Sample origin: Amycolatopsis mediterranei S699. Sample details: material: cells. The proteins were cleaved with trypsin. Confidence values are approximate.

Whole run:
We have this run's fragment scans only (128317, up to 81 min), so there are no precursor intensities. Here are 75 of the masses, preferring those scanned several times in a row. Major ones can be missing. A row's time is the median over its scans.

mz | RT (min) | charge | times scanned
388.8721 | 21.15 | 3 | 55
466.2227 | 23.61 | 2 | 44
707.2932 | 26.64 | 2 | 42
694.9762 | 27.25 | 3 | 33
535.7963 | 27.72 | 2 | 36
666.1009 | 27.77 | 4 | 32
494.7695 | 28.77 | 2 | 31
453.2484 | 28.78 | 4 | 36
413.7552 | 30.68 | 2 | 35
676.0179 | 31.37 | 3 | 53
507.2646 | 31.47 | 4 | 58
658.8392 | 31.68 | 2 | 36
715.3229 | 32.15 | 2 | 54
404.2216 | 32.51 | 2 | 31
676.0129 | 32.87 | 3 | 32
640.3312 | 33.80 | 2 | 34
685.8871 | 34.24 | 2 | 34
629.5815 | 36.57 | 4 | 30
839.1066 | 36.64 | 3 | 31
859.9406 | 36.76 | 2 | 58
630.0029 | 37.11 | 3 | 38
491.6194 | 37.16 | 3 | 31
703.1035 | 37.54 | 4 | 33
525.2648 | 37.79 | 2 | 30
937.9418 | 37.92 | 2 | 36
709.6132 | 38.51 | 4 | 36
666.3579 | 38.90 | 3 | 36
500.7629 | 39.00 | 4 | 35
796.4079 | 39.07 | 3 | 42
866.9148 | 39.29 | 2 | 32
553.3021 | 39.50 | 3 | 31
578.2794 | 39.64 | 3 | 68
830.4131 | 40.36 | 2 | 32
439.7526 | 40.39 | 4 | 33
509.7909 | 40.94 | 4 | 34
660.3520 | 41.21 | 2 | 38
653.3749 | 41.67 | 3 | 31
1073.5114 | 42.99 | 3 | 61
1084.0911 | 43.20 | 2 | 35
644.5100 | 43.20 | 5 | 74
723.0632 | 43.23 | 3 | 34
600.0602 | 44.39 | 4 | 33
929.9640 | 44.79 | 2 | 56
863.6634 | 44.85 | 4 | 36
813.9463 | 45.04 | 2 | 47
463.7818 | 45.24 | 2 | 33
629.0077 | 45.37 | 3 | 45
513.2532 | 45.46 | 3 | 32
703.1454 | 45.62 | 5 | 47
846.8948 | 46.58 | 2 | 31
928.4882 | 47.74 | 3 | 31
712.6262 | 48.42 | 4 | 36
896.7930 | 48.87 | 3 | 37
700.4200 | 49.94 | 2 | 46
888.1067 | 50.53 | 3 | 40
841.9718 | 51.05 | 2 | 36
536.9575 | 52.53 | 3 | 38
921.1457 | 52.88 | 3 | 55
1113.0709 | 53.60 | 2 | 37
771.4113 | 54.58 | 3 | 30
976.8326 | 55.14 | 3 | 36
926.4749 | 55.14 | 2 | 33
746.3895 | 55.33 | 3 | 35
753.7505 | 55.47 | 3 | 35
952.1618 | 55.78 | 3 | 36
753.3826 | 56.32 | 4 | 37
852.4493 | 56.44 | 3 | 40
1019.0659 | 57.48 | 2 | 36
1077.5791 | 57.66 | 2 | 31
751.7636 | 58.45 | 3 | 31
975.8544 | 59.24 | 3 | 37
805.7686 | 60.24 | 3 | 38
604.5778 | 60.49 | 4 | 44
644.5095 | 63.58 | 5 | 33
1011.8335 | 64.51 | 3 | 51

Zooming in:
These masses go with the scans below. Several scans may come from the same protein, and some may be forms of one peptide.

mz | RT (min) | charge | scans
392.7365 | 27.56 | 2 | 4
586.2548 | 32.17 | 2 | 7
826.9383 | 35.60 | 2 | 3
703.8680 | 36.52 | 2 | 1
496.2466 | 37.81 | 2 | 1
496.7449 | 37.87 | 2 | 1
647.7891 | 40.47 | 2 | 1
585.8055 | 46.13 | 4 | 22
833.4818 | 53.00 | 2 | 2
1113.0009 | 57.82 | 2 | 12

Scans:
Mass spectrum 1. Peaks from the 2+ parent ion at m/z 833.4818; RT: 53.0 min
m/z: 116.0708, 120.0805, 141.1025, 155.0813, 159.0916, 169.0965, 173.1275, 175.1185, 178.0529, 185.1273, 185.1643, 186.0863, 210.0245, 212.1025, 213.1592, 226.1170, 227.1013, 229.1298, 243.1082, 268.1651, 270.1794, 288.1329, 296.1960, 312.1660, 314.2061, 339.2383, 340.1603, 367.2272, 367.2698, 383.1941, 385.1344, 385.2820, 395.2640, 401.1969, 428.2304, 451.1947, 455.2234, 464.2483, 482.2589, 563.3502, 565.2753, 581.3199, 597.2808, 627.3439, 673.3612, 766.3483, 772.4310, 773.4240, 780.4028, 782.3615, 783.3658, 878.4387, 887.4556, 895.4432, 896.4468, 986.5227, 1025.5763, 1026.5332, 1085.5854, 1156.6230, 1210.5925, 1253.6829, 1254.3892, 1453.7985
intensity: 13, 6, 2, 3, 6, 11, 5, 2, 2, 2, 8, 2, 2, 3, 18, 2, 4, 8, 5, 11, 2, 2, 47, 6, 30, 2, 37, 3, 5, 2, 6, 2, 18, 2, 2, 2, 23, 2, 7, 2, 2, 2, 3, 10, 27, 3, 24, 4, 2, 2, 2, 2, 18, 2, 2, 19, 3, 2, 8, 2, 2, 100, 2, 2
Peptide candidates:
- VLTVPAVVDVPTTGAAR (confidence 99%)
Peak identities:
* 141.10 = internal-PA-28
* 169.10 = internal-PA
* 175.12 = y1
* 185.16 = a2
* 213.16 = b2
* 229.13 = y2-17
* 268.17 = internal-VPA
* 270.18 = internal-AVV
* 296.20 = b3-18
* 314.21 = b3
* 395.26 = b4-18
* 482.26 = internal-PAVVD
* 563.35 = b6-18
* 627.34 = y13^2
* 673.36 = y7
* 772.43 = y8
* 887.46 = y9
* 986.52 = y10
* 1085.59 = y11
* 1156.62 = y12
* 1253.68 = y13
* 1453.80 = y15

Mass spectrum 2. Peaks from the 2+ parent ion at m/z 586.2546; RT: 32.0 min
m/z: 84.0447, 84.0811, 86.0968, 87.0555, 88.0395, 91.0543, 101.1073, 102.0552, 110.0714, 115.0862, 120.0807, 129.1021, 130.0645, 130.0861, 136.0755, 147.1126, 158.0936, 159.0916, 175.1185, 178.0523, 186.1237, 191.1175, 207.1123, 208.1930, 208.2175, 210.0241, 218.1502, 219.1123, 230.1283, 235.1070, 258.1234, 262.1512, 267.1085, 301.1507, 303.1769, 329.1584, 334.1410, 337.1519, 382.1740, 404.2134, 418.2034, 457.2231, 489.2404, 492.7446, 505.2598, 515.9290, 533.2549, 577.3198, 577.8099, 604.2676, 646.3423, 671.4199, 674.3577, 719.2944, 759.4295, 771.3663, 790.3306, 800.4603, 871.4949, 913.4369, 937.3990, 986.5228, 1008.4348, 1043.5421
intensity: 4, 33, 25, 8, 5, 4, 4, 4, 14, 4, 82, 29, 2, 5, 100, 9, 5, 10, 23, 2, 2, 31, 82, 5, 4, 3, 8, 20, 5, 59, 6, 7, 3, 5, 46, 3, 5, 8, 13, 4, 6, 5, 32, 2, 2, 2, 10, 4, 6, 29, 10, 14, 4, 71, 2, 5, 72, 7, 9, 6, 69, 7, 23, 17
Peptide candidates:
- YAFADDADGAR (confidence 99%)
Peak identities:
* 88.04 = immonium D
* 120.08 = immonium F
* 136.08 = immonium Y
* 158.09 = y1-17
* 175.12 = y1
* 191.12 = internal-AF-28
* 207.11 = a2
* 219.11 = internal-AF
* 235.11 = b2
* 303.18 = y3
* 334.14 = internal-FAD
* 382.17 = b3
* 418.20 = y4
* 489.24 = y5
* 604.27 = y6
* 719.29 = y7
* 790.33 = y8
* 937.40 = y9
* 1008.43 = y10

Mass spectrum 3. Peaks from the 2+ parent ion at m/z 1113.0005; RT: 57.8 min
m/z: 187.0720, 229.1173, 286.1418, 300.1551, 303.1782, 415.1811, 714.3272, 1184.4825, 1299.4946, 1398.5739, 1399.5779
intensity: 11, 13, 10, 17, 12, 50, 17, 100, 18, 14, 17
Peptide candidates:
- DLGEIADIVDPFDEDYDAGR (confidence 90%)
Peak identities:
* 187.07 = internal-GE
* 229.12 = b2
* 286.14 = b3
* 300.16 = internal-LGE
* 303.18 = y3
* 415.18 = b4
* 714.33 = b7
* 1184.48 = y10
* 1398.57 = y12
* 1399.58 = y12+i

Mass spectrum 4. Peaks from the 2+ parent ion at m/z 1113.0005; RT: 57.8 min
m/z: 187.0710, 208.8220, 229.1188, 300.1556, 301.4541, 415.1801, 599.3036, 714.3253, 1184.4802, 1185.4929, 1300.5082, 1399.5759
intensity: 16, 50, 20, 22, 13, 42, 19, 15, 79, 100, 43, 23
Same precursor as scan 3 and at about the same time. Recurring here: scan 3's b2, b4, b7 and y10.
Peptide candidates:
- DLGEIADIVDPFDEDYDAGR (confidence 90%)
Peak identities:
* 229.12 = b2
* 300.16 = internal-LGE
* 415.18 = b4
* 599.30 = b6
* 714.33 = b7
* 1184.48 = y10
* 1185.49 = y10+i

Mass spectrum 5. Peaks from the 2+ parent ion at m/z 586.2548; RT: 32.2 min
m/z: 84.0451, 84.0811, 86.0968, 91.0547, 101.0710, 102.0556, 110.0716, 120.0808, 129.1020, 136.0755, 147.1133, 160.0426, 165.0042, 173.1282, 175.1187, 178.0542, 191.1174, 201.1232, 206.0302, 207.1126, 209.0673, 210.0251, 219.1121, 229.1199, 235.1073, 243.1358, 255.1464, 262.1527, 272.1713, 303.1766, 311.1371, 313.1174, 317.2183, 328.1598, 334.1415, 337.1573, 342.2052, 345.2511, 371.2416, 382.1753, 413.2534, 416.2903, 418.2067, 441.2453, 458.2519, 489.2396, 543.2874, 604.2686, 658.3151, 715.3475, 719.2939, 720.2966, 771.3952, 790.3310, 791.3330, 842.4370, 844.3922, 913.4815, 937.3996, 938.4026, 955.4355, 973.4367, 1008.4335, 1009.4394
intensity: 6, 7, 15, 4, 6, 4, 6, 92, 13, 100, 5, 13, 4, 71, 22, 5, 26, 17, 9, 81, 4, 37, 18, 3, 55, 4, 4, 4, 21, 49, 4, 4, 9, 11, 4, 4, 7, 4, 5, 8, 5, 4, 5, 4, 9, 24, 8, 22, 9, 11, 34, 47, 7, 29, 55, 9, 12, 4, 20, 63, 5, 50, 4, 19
Same precursor as scan 2 and at about the same time. Shared peaks include scan 2's y3, y4, y5, y6, y7, y8, y9 and y10.
Peptide candidates:
- YAFADDADGAR (confidence 99%)
Peak identities:
* 120.08 = immonium F
* 136.08 = immonium Y
* 175.12 = y1
* 191.12 = internal-AF-28
* 207.11 = a2
* 219.11 = internal-AF
* 235.11 = b2
* 303.18 = y3
* 334.14 = internal-FAD
* 382.18 = b3
* 418.21 = y4
* 489.24 = y5
* 604.27 = y6
* 719.29 = y7
* 790.33 = y8
* 937.40 = y9
* 1008.43 = y10

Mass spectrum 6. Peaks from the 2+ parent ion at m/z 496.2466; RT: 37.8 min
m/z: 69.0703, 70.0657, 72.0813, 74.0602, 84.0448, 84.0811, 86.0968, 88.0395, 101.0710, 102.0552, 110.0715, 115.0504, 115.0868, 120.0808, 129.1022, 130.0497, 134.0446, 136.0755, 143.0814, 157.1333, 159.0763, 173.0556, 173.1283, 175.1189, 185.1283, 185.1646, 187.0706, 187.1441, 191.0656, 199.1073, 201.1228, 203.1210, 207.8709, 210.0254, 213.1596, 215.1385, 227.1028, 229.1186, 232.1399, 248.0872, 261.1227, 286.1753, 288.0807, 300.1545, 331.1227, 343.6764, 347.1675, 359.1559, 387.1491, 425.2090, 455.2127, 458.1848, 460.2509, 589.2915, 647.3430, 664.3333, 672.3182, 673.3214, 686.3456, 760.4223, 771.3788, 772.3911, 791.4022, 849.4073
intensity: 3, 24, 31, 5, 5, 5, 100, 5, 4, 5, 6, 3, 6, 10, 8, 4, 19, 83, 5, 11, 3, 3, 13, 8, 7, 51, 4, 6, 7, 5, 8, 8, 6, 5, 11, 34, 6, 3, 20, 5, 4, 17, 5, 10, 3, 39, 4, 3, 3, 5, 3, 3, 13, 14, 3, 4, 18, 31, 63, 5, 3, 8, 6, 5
Peptide candidates:
- AAYPELDGR (confidence 98%)
Peak identities:
* 70.07 = immonium P
* 84.04 = immonium E-18
* 86.10 = immonium L/I
* 88.04 = immonium D
* 102.06 = immonium E
* 115.09 = a2
* 136.08 = immonium Y
* 143.08 = b2
* 173.06 = internal-DG
* 175.12 = y1
* 199.11 = internal-PE-28
* 201.12 = internal-LD-28
* 227.10 = internal-PE
* 229.12 = internal-LD
* 232.14 = y2
* 261.12 = internal-YP
* 343.68 = y6^2
* 347.17 = y3
* 425.21 = y7^2
* 455.21 = internal-PELD
* 460.25 = y4
* 589.29 = y5
* 686.35 = y6
* 849.41 = y7

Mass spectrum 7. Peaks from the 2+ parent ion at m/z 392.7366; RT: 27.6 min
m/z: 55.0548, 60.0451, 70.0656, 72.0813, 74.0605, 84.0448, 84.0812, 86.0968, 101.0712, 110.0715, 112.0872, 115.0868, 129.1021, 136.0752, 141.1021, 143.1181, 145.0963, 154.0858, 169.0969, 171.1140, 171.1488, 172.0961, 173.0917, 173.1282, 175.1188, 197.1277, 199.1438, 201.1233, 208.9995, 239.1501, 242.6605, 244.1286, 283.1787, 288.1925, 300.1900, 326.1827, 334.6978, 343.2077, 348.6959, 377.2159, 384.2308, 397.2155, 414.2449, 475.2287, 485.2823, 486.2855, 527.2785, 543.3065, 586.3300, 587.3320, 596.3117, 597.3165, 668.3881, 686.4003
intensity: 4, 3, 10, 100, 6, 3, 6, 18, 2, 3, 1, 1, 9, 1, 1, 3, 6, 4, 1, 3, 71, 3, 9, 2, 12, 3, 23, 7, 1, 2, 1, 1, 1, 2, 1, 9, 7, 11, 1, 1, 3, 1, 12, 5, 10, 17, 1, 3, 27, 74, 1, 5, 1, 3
Peptide candidates:
- VVTAAPAR (confidence 99%)
Peak identities:
* 70.07 = immonium P
* 72.08 = immonium V
* 74.06 = immonium T
* 112.09 = immonium R-17
* 141.10 = internal-AP-28
* 145.10 = internal-TA-28
* 169.10 = internal-AP
* 171.15 = a2
* 173.09 = internal-TA
* 173.13 = internal-VT-28
* 175.12 = y1
* 199.14 = b2
* 201.12 = internal-VT
* 244.13 = internal-TAA
* 300.19 = b3
* 326.18 = y3-17
* 343.21 = y3
* 397.22 = y4-17
* 414.24 = y4
* 485.28 = y5
* 586.33 = y6

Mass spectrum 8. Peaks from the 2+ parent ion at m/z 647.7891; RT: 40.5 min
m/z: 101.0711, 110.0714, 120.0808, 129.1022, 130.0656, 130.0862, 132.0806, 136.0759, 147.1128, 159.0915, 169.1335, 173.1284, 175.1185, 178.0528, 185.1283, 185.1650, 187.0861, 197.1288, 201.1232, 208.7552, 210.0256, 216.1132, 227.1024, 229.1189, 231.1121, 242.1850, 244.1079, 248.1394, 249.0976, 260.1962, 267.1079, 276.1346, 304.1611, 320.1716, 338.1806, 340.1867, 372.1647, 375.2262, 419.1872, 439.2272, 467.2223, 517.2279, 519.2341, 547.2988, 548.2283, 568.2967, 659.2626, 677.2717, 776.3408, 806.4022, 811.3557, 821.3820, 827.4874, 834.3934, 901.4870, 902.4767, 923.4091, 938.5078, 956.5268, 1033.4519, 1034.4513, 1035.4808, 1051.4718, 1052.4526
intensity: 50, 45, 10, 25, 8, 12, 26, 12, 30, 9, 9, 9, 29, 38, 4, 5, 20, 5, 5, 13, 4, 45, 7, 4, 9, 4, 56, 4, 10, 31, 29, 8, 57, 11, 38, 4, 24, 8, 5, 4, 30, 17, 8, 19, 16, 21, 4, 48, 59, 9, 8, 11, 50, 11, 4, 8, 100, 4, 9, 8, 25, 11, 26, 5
Peptide candidates:
- GWQFVEEDER (confidence 99%)
Peak identities:
* 101.07 = immonium Q
* 120.08 = immonium F
* 159.09 = immonium W
* 175.12 = y1
* 201.12 = internal-VE-28
* 216.11 = a2
* 229.12 = internal-VE
* 244.11 = b2
* 248.14 = internal-QF-28
* 276.13 = internal-QF
* 304.16 = y2
* 372.16 = b3
* 419.19 = y3
* 517.23 = y8-18^2
* 519.23 = b4
* 548.23 = y4
* 659.26 = y5-18
* 677.27 = y5
* 776.34 = y6
* 923.41 = y7
* 1033.45 = y8-18
* 1051.47 = y8

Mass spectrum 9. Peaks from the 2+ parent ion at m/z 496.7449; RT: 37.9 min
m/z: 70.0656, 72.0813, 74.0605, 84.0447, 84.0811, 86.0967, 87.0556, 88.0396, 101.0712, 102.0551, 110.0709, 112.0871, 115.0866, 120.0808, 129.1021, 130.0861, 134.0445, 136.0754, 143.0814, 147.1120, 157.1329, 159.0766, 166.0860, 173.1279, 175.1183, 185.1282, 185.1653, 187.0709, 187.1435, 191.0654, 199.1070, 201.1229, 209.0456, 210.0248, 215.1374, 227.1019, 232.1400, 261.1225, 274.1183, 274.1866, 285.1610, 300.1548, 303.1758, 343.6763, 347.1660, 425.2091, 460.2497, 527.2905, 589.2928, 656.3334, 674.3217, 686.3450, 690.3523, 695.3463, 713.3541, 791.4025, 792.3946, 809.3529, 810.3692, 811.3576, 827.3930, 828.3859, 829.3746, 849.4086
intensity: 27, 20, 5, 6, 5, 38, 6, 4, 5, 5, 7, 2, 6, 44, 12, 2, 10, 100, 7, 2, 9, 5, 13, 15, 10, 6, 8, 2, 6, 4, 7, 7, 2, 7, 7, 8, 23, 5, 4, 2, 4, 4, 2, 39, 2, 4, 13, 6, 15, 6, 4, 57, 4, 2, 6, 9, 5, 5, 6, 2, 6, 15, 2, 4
Peptide candidates:
- AAYPELDGR isolated at M+1 (confidence 90%)
Peak identities:
* 70.07 = immonium P
* 84.04 = immonium E-18
* 86.10 = immonium L/I
* 88.04 = immonium D
* 102.06 = immonium E
* 112.09 = immonium R-17
* 115.09 = a2
* 136.08 = immonium Y
* 143.08 = b2
* 175.12 = y1
* 199.11 = internal-PE-28
* 227.10 = internal-PE
* 232.14 = y2
* 261.12 = internal-YP
* 343.68 = y6^2
* 347.17 = y3
* 425.21 = y7^2
* 460.25 = y4
* 589.29 = y5
* 686.35 = y6
* 849.41 = y7

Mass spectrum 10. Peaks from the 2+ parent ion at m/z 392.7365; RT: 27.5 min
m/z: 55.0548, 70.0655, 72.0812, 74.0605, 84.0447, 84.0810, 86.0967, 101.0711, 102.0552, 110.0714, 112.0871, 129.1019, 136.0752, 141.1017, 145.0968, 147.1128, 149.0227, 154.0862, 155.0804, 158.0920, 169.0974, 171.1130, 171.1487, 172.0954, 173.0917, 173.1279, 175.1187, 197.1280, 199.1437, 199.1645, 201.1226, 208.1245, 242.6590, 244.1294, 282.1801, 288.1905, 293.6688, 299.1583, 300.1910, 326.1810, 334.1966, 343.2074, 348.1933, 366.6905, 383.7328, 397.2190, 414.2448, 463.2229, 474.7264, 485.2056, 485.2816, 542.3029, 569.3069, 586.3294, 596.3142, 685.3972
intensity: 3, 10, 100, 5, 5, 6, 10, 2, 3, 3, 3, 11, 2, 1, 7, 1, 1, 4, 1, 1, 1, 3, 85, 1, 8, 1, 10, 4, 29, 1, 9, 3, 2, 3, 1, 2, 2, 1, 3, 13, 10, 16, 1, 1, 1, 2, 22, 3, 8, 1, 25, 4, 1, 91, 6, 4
Same precursor as scan 7 and at about the same time. Recurring here: that scan's b2, b3, y1, y3, y4, y5 and y6.
Peptide candidates:
- VVTAAPAR (confidence 99%)
Peak identities:
* 70.07 = immonium P
* 72.08 = immonium V
* 74.06 = immonium T
* 112.09 = immonium R-17
* 141.10 = internal-AP-28
* 145.10 = internal-TA-28
* 155.08 = internal-TA-18
* 158.09 = y1-17
* 169.10 = internal-AP
* 171.15 = a2
* 173.09 = internal-TA
* 173.13 = internal-VT-28
* 175.12 = y1
* 199.14 = b2
* 201.12 = internal-VT
* 244.13 = internal-TAA
* 282.18 = b3-18
* 293.67 = y6^2
* 300.19 = b3
* 326.18 = y3-17
* 334.20 = y7-18^2
* 343.21 = y3
* 383.73 = precursor-18^2
* 397.22 = y4-17
* 414.24 = y4
* 485.28 = y5
* 569.31 = y6-17
* 586.33 = y6
* 685.40 = y7

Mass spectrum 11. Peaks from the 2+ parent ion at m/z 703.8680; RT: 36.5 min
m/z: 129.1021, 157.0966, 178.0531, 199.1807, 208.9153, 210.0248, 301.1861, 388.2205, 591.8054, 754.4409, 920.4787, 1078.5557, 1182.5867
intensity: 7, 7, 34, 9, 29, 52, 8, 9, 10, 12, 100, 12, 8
Peptide candidates:
- VGATGTPYEAALTR (confidence 60%)
- none of these (confidence 40%)
Peak identities:
* 129.10 = a2
* 157.10 = b2
* 920.48 = y8
* 1078.56 = y10

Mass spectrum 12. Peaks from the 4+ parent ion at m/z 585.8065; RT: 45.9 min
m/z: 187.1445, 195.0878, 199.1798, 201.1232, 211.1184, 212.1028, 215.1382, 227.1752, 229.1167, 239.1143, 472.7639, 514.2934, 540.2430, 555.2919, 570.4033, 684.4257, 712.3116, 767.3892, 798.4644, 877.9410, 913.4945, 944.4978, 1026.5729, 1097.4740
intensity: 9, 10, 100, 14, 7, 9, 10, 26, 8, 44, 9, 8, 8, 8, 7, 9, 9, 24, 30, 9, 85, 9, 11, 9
Peptide candidates: unknown

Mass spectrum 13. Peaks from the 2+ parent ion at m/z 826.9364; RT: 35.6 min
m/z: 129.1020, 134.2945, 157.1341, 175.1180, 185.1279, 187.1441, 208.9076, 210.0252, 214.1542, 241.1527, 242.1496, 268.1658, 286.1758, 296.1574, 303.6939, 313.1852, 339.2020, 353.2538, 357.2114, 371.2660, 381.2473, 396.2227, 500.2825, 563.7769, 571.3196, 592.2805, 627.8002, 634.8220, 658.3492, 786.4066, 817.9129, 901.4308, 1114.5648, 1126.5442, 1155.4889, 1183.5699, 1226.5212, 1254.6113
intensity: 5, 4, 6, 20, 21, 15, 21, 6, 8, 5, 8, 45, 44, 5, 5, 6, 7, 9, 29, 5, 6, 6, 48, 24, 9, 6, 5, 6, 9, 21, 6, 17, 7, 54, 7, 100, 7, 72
Peptide candidates:
- IATIAGPQDQSAPIDR (confidence 99%)
Peak identities:
* 157.13 = a2
* 175.12 = y1
* 185.13 = b2
* 242.15 = internal-IAG
* 268.17 = b3-18
* 286.18 = b3
* 339.20 = internal-IAGP
* 357.21 = internal-ATIA
* 381.25 = b4-18
* 500.28 = y4
* 563.78 = y10^2
* 571.32 = y5
* 592.28 = y11^2
* 627.80 = y12^2
* 658.35 = y6
* 786.41 = y7
* 817.91 = precursor-18^2
* 901.43 = y8
* 1126.54 = y10
* 1183.57 = y11
* 1254.61 = y12

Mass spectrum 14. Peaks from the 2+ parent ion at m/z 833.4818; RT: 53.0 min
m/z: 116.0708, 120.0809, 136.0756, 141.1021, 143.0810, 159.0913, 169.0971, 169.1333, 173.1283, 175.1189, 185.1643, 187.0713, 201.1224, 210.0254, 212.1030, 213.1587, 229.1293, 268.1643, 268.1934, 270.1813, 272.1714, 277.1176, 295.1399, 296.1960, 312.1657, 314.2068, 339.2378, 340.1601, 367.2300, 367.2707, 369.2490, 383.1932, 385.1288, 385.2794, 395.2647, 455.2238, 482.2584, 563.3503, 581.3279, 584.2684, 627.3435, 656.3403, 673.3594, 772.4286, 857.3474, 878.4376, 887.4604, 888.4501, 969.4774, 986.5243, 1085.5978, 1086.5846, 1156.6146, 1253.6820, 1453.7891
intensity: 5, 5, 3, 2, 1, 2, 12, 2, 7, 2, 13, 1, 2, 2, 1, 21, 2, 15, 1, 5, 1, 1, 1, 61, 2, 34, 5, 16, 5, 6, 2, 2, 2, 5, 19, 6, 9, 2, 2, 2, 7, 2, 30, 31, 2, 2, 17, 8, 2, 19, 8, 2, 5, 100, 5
Same precursor as scan 1 and at about the same time. Shared peaks include scan 1's y8, y9, y10, y11, y12, y13, y13^2 and y15.
Peptide candidates:
- VLTVPAVVDVPTTGAAR (confidence 99%)
Peak identities:
* 141.10 = internal-PA-28
* 143.08 = internal-AA
* 169.10 = internal-PA
* 173.13 = internal-TV-28
* 175.12 = y1
* 185.16 = a2
* 201.12 = internal-TV
* 213.16 = b2
* 229.13 = y2-17
* 268.16 = internal-VPA
* 270.18 = internal-AVV
* 296.20 = b3-18
* 314.21 = b3
* 367.23 = internal-VPAV
* 395.26 = b4-18
* 482.26 = internal-PAVVD
* 563.35 = b6-18
* 581.33 = internal-PAVVDV
* 627.34 = y13^2
* 656.34 = y7-17
* 673.36 = y7
* 772.43 = y8
* 887.46 = y9
* 986.52 = y10
* 1085.60 = y11
* 1156.61 = y12
* 1253.68 = y13
* 1453.79 = y15

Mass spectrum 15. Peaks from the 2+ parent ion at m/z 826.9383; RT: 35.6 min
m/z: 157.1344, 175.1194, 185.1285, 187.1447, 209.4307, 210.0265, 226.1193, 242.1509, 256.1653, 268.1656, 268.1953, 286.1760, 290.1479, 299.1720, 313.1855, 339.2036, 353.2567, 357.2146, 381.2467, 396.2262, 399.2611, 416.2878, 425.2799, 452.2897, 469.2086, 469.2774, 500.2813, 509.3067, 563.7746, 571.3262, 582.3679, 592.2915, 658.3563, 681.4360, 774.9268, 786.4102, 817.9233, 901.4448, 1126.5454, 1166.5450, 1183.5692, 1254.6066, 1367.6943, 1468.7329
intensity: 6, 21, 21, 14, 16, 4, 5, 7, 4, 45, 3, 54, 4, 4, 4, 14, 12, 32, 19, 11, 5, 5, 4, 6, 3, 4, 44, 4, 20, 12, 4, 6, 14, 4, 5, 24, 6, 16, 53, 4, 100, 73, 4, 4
The same precursor as scan 13 and at about the same time. Recurring here: that scan's y6, y7, y8, y10, y10^2, y11, y11^2 and y12.
Peptide candidates:
- IATIAGPQDQSAPIDR (confidence 99%)
Peak identities:
* 157.13 = a2
* 175.12 = y1
* 185.13 = b2
* 226.12 = internal-PQ
* 242.15 = internal-IAG
* 268.17 = b3-18
* 286.18 = b3
* 290.15 = y2
* 339.20 = internal-IAGP
* 357.21 = internal-ATIA
* 381.25 = b4-18
* 399.26 = b4
* 452.29 = b5-18
* 500.28 = y4
* 509.31 = b6-18
* 563.77 = y10^2
* 571.33 = y5
* 592.29 = y11^2
* 658.36 = y6
* 786.41 = y7
* 817.92 = precursor-18^2
* 901.44 = y8
* 1126.55 = y10
* 1166.55 = y11-17
* 1183.57 = y11
* 1254.61 = y12
* 1367.69 = y13
* 1468.73 = y14

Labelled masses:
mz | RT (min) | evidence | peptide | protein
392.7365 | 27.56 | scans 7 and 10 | VVTAAPAR | ElaA protein (A0A9R0NTV8)
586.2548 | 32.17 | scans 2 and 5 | YAFADDADGAR | Secreted protein (A0A9R0P7X0)
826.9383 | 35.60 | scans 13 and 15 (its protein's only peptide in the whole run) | IATIAGPQDQSAPIDR | LacI family transcriptional regulator (A0A9R0UAE8) (rests on one peptide)
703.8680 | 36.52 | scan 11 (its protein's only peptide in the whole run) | VGATGTPYEAALTR (uncertain) | Glycosyltransferase RgtA/B/C/D-like domain-containing protein (A0A9R0NQ88), if the peptide is right (rests on one peptide)
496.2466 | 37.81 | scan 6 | AAYPELDGR | ElaA protein (A0A9R0NTV8)
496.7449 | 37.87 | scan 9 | AAYPELDGR isolated at M+1 | ElaA protein (A0A9R0NTV8)
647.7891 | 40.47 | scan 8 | GWQFVEEDER | Secreted protein (A0A9R0P7X0)
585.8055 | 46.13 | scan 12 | unassigned | -
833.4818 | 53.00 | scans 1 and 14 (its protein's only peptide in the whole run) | VLTVPAVVDVPTTGAAR | Secreted protein (A0A9R0U5V6) (rests on one peptide)
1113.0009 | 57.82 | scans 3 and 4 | DLGEIADIVDPFDEDYDAGR | Secreted protein (A0A9R0P7X0)

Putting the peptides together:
- Scans 2, 3, 4, 5 and 8: 3 peptides of Secreted protein (RAM_46950, A0A9R0P7X0). These scans cover residues 45-54, 142-152 and 199-218 of its 281 residues.
- Scans 6, 7, 9 and 10: 2 peptides of ElaA protein (RAM_10440, A0A9R0NTV8). These scans cover residues 34-42 and 78-85 of its 143 residues.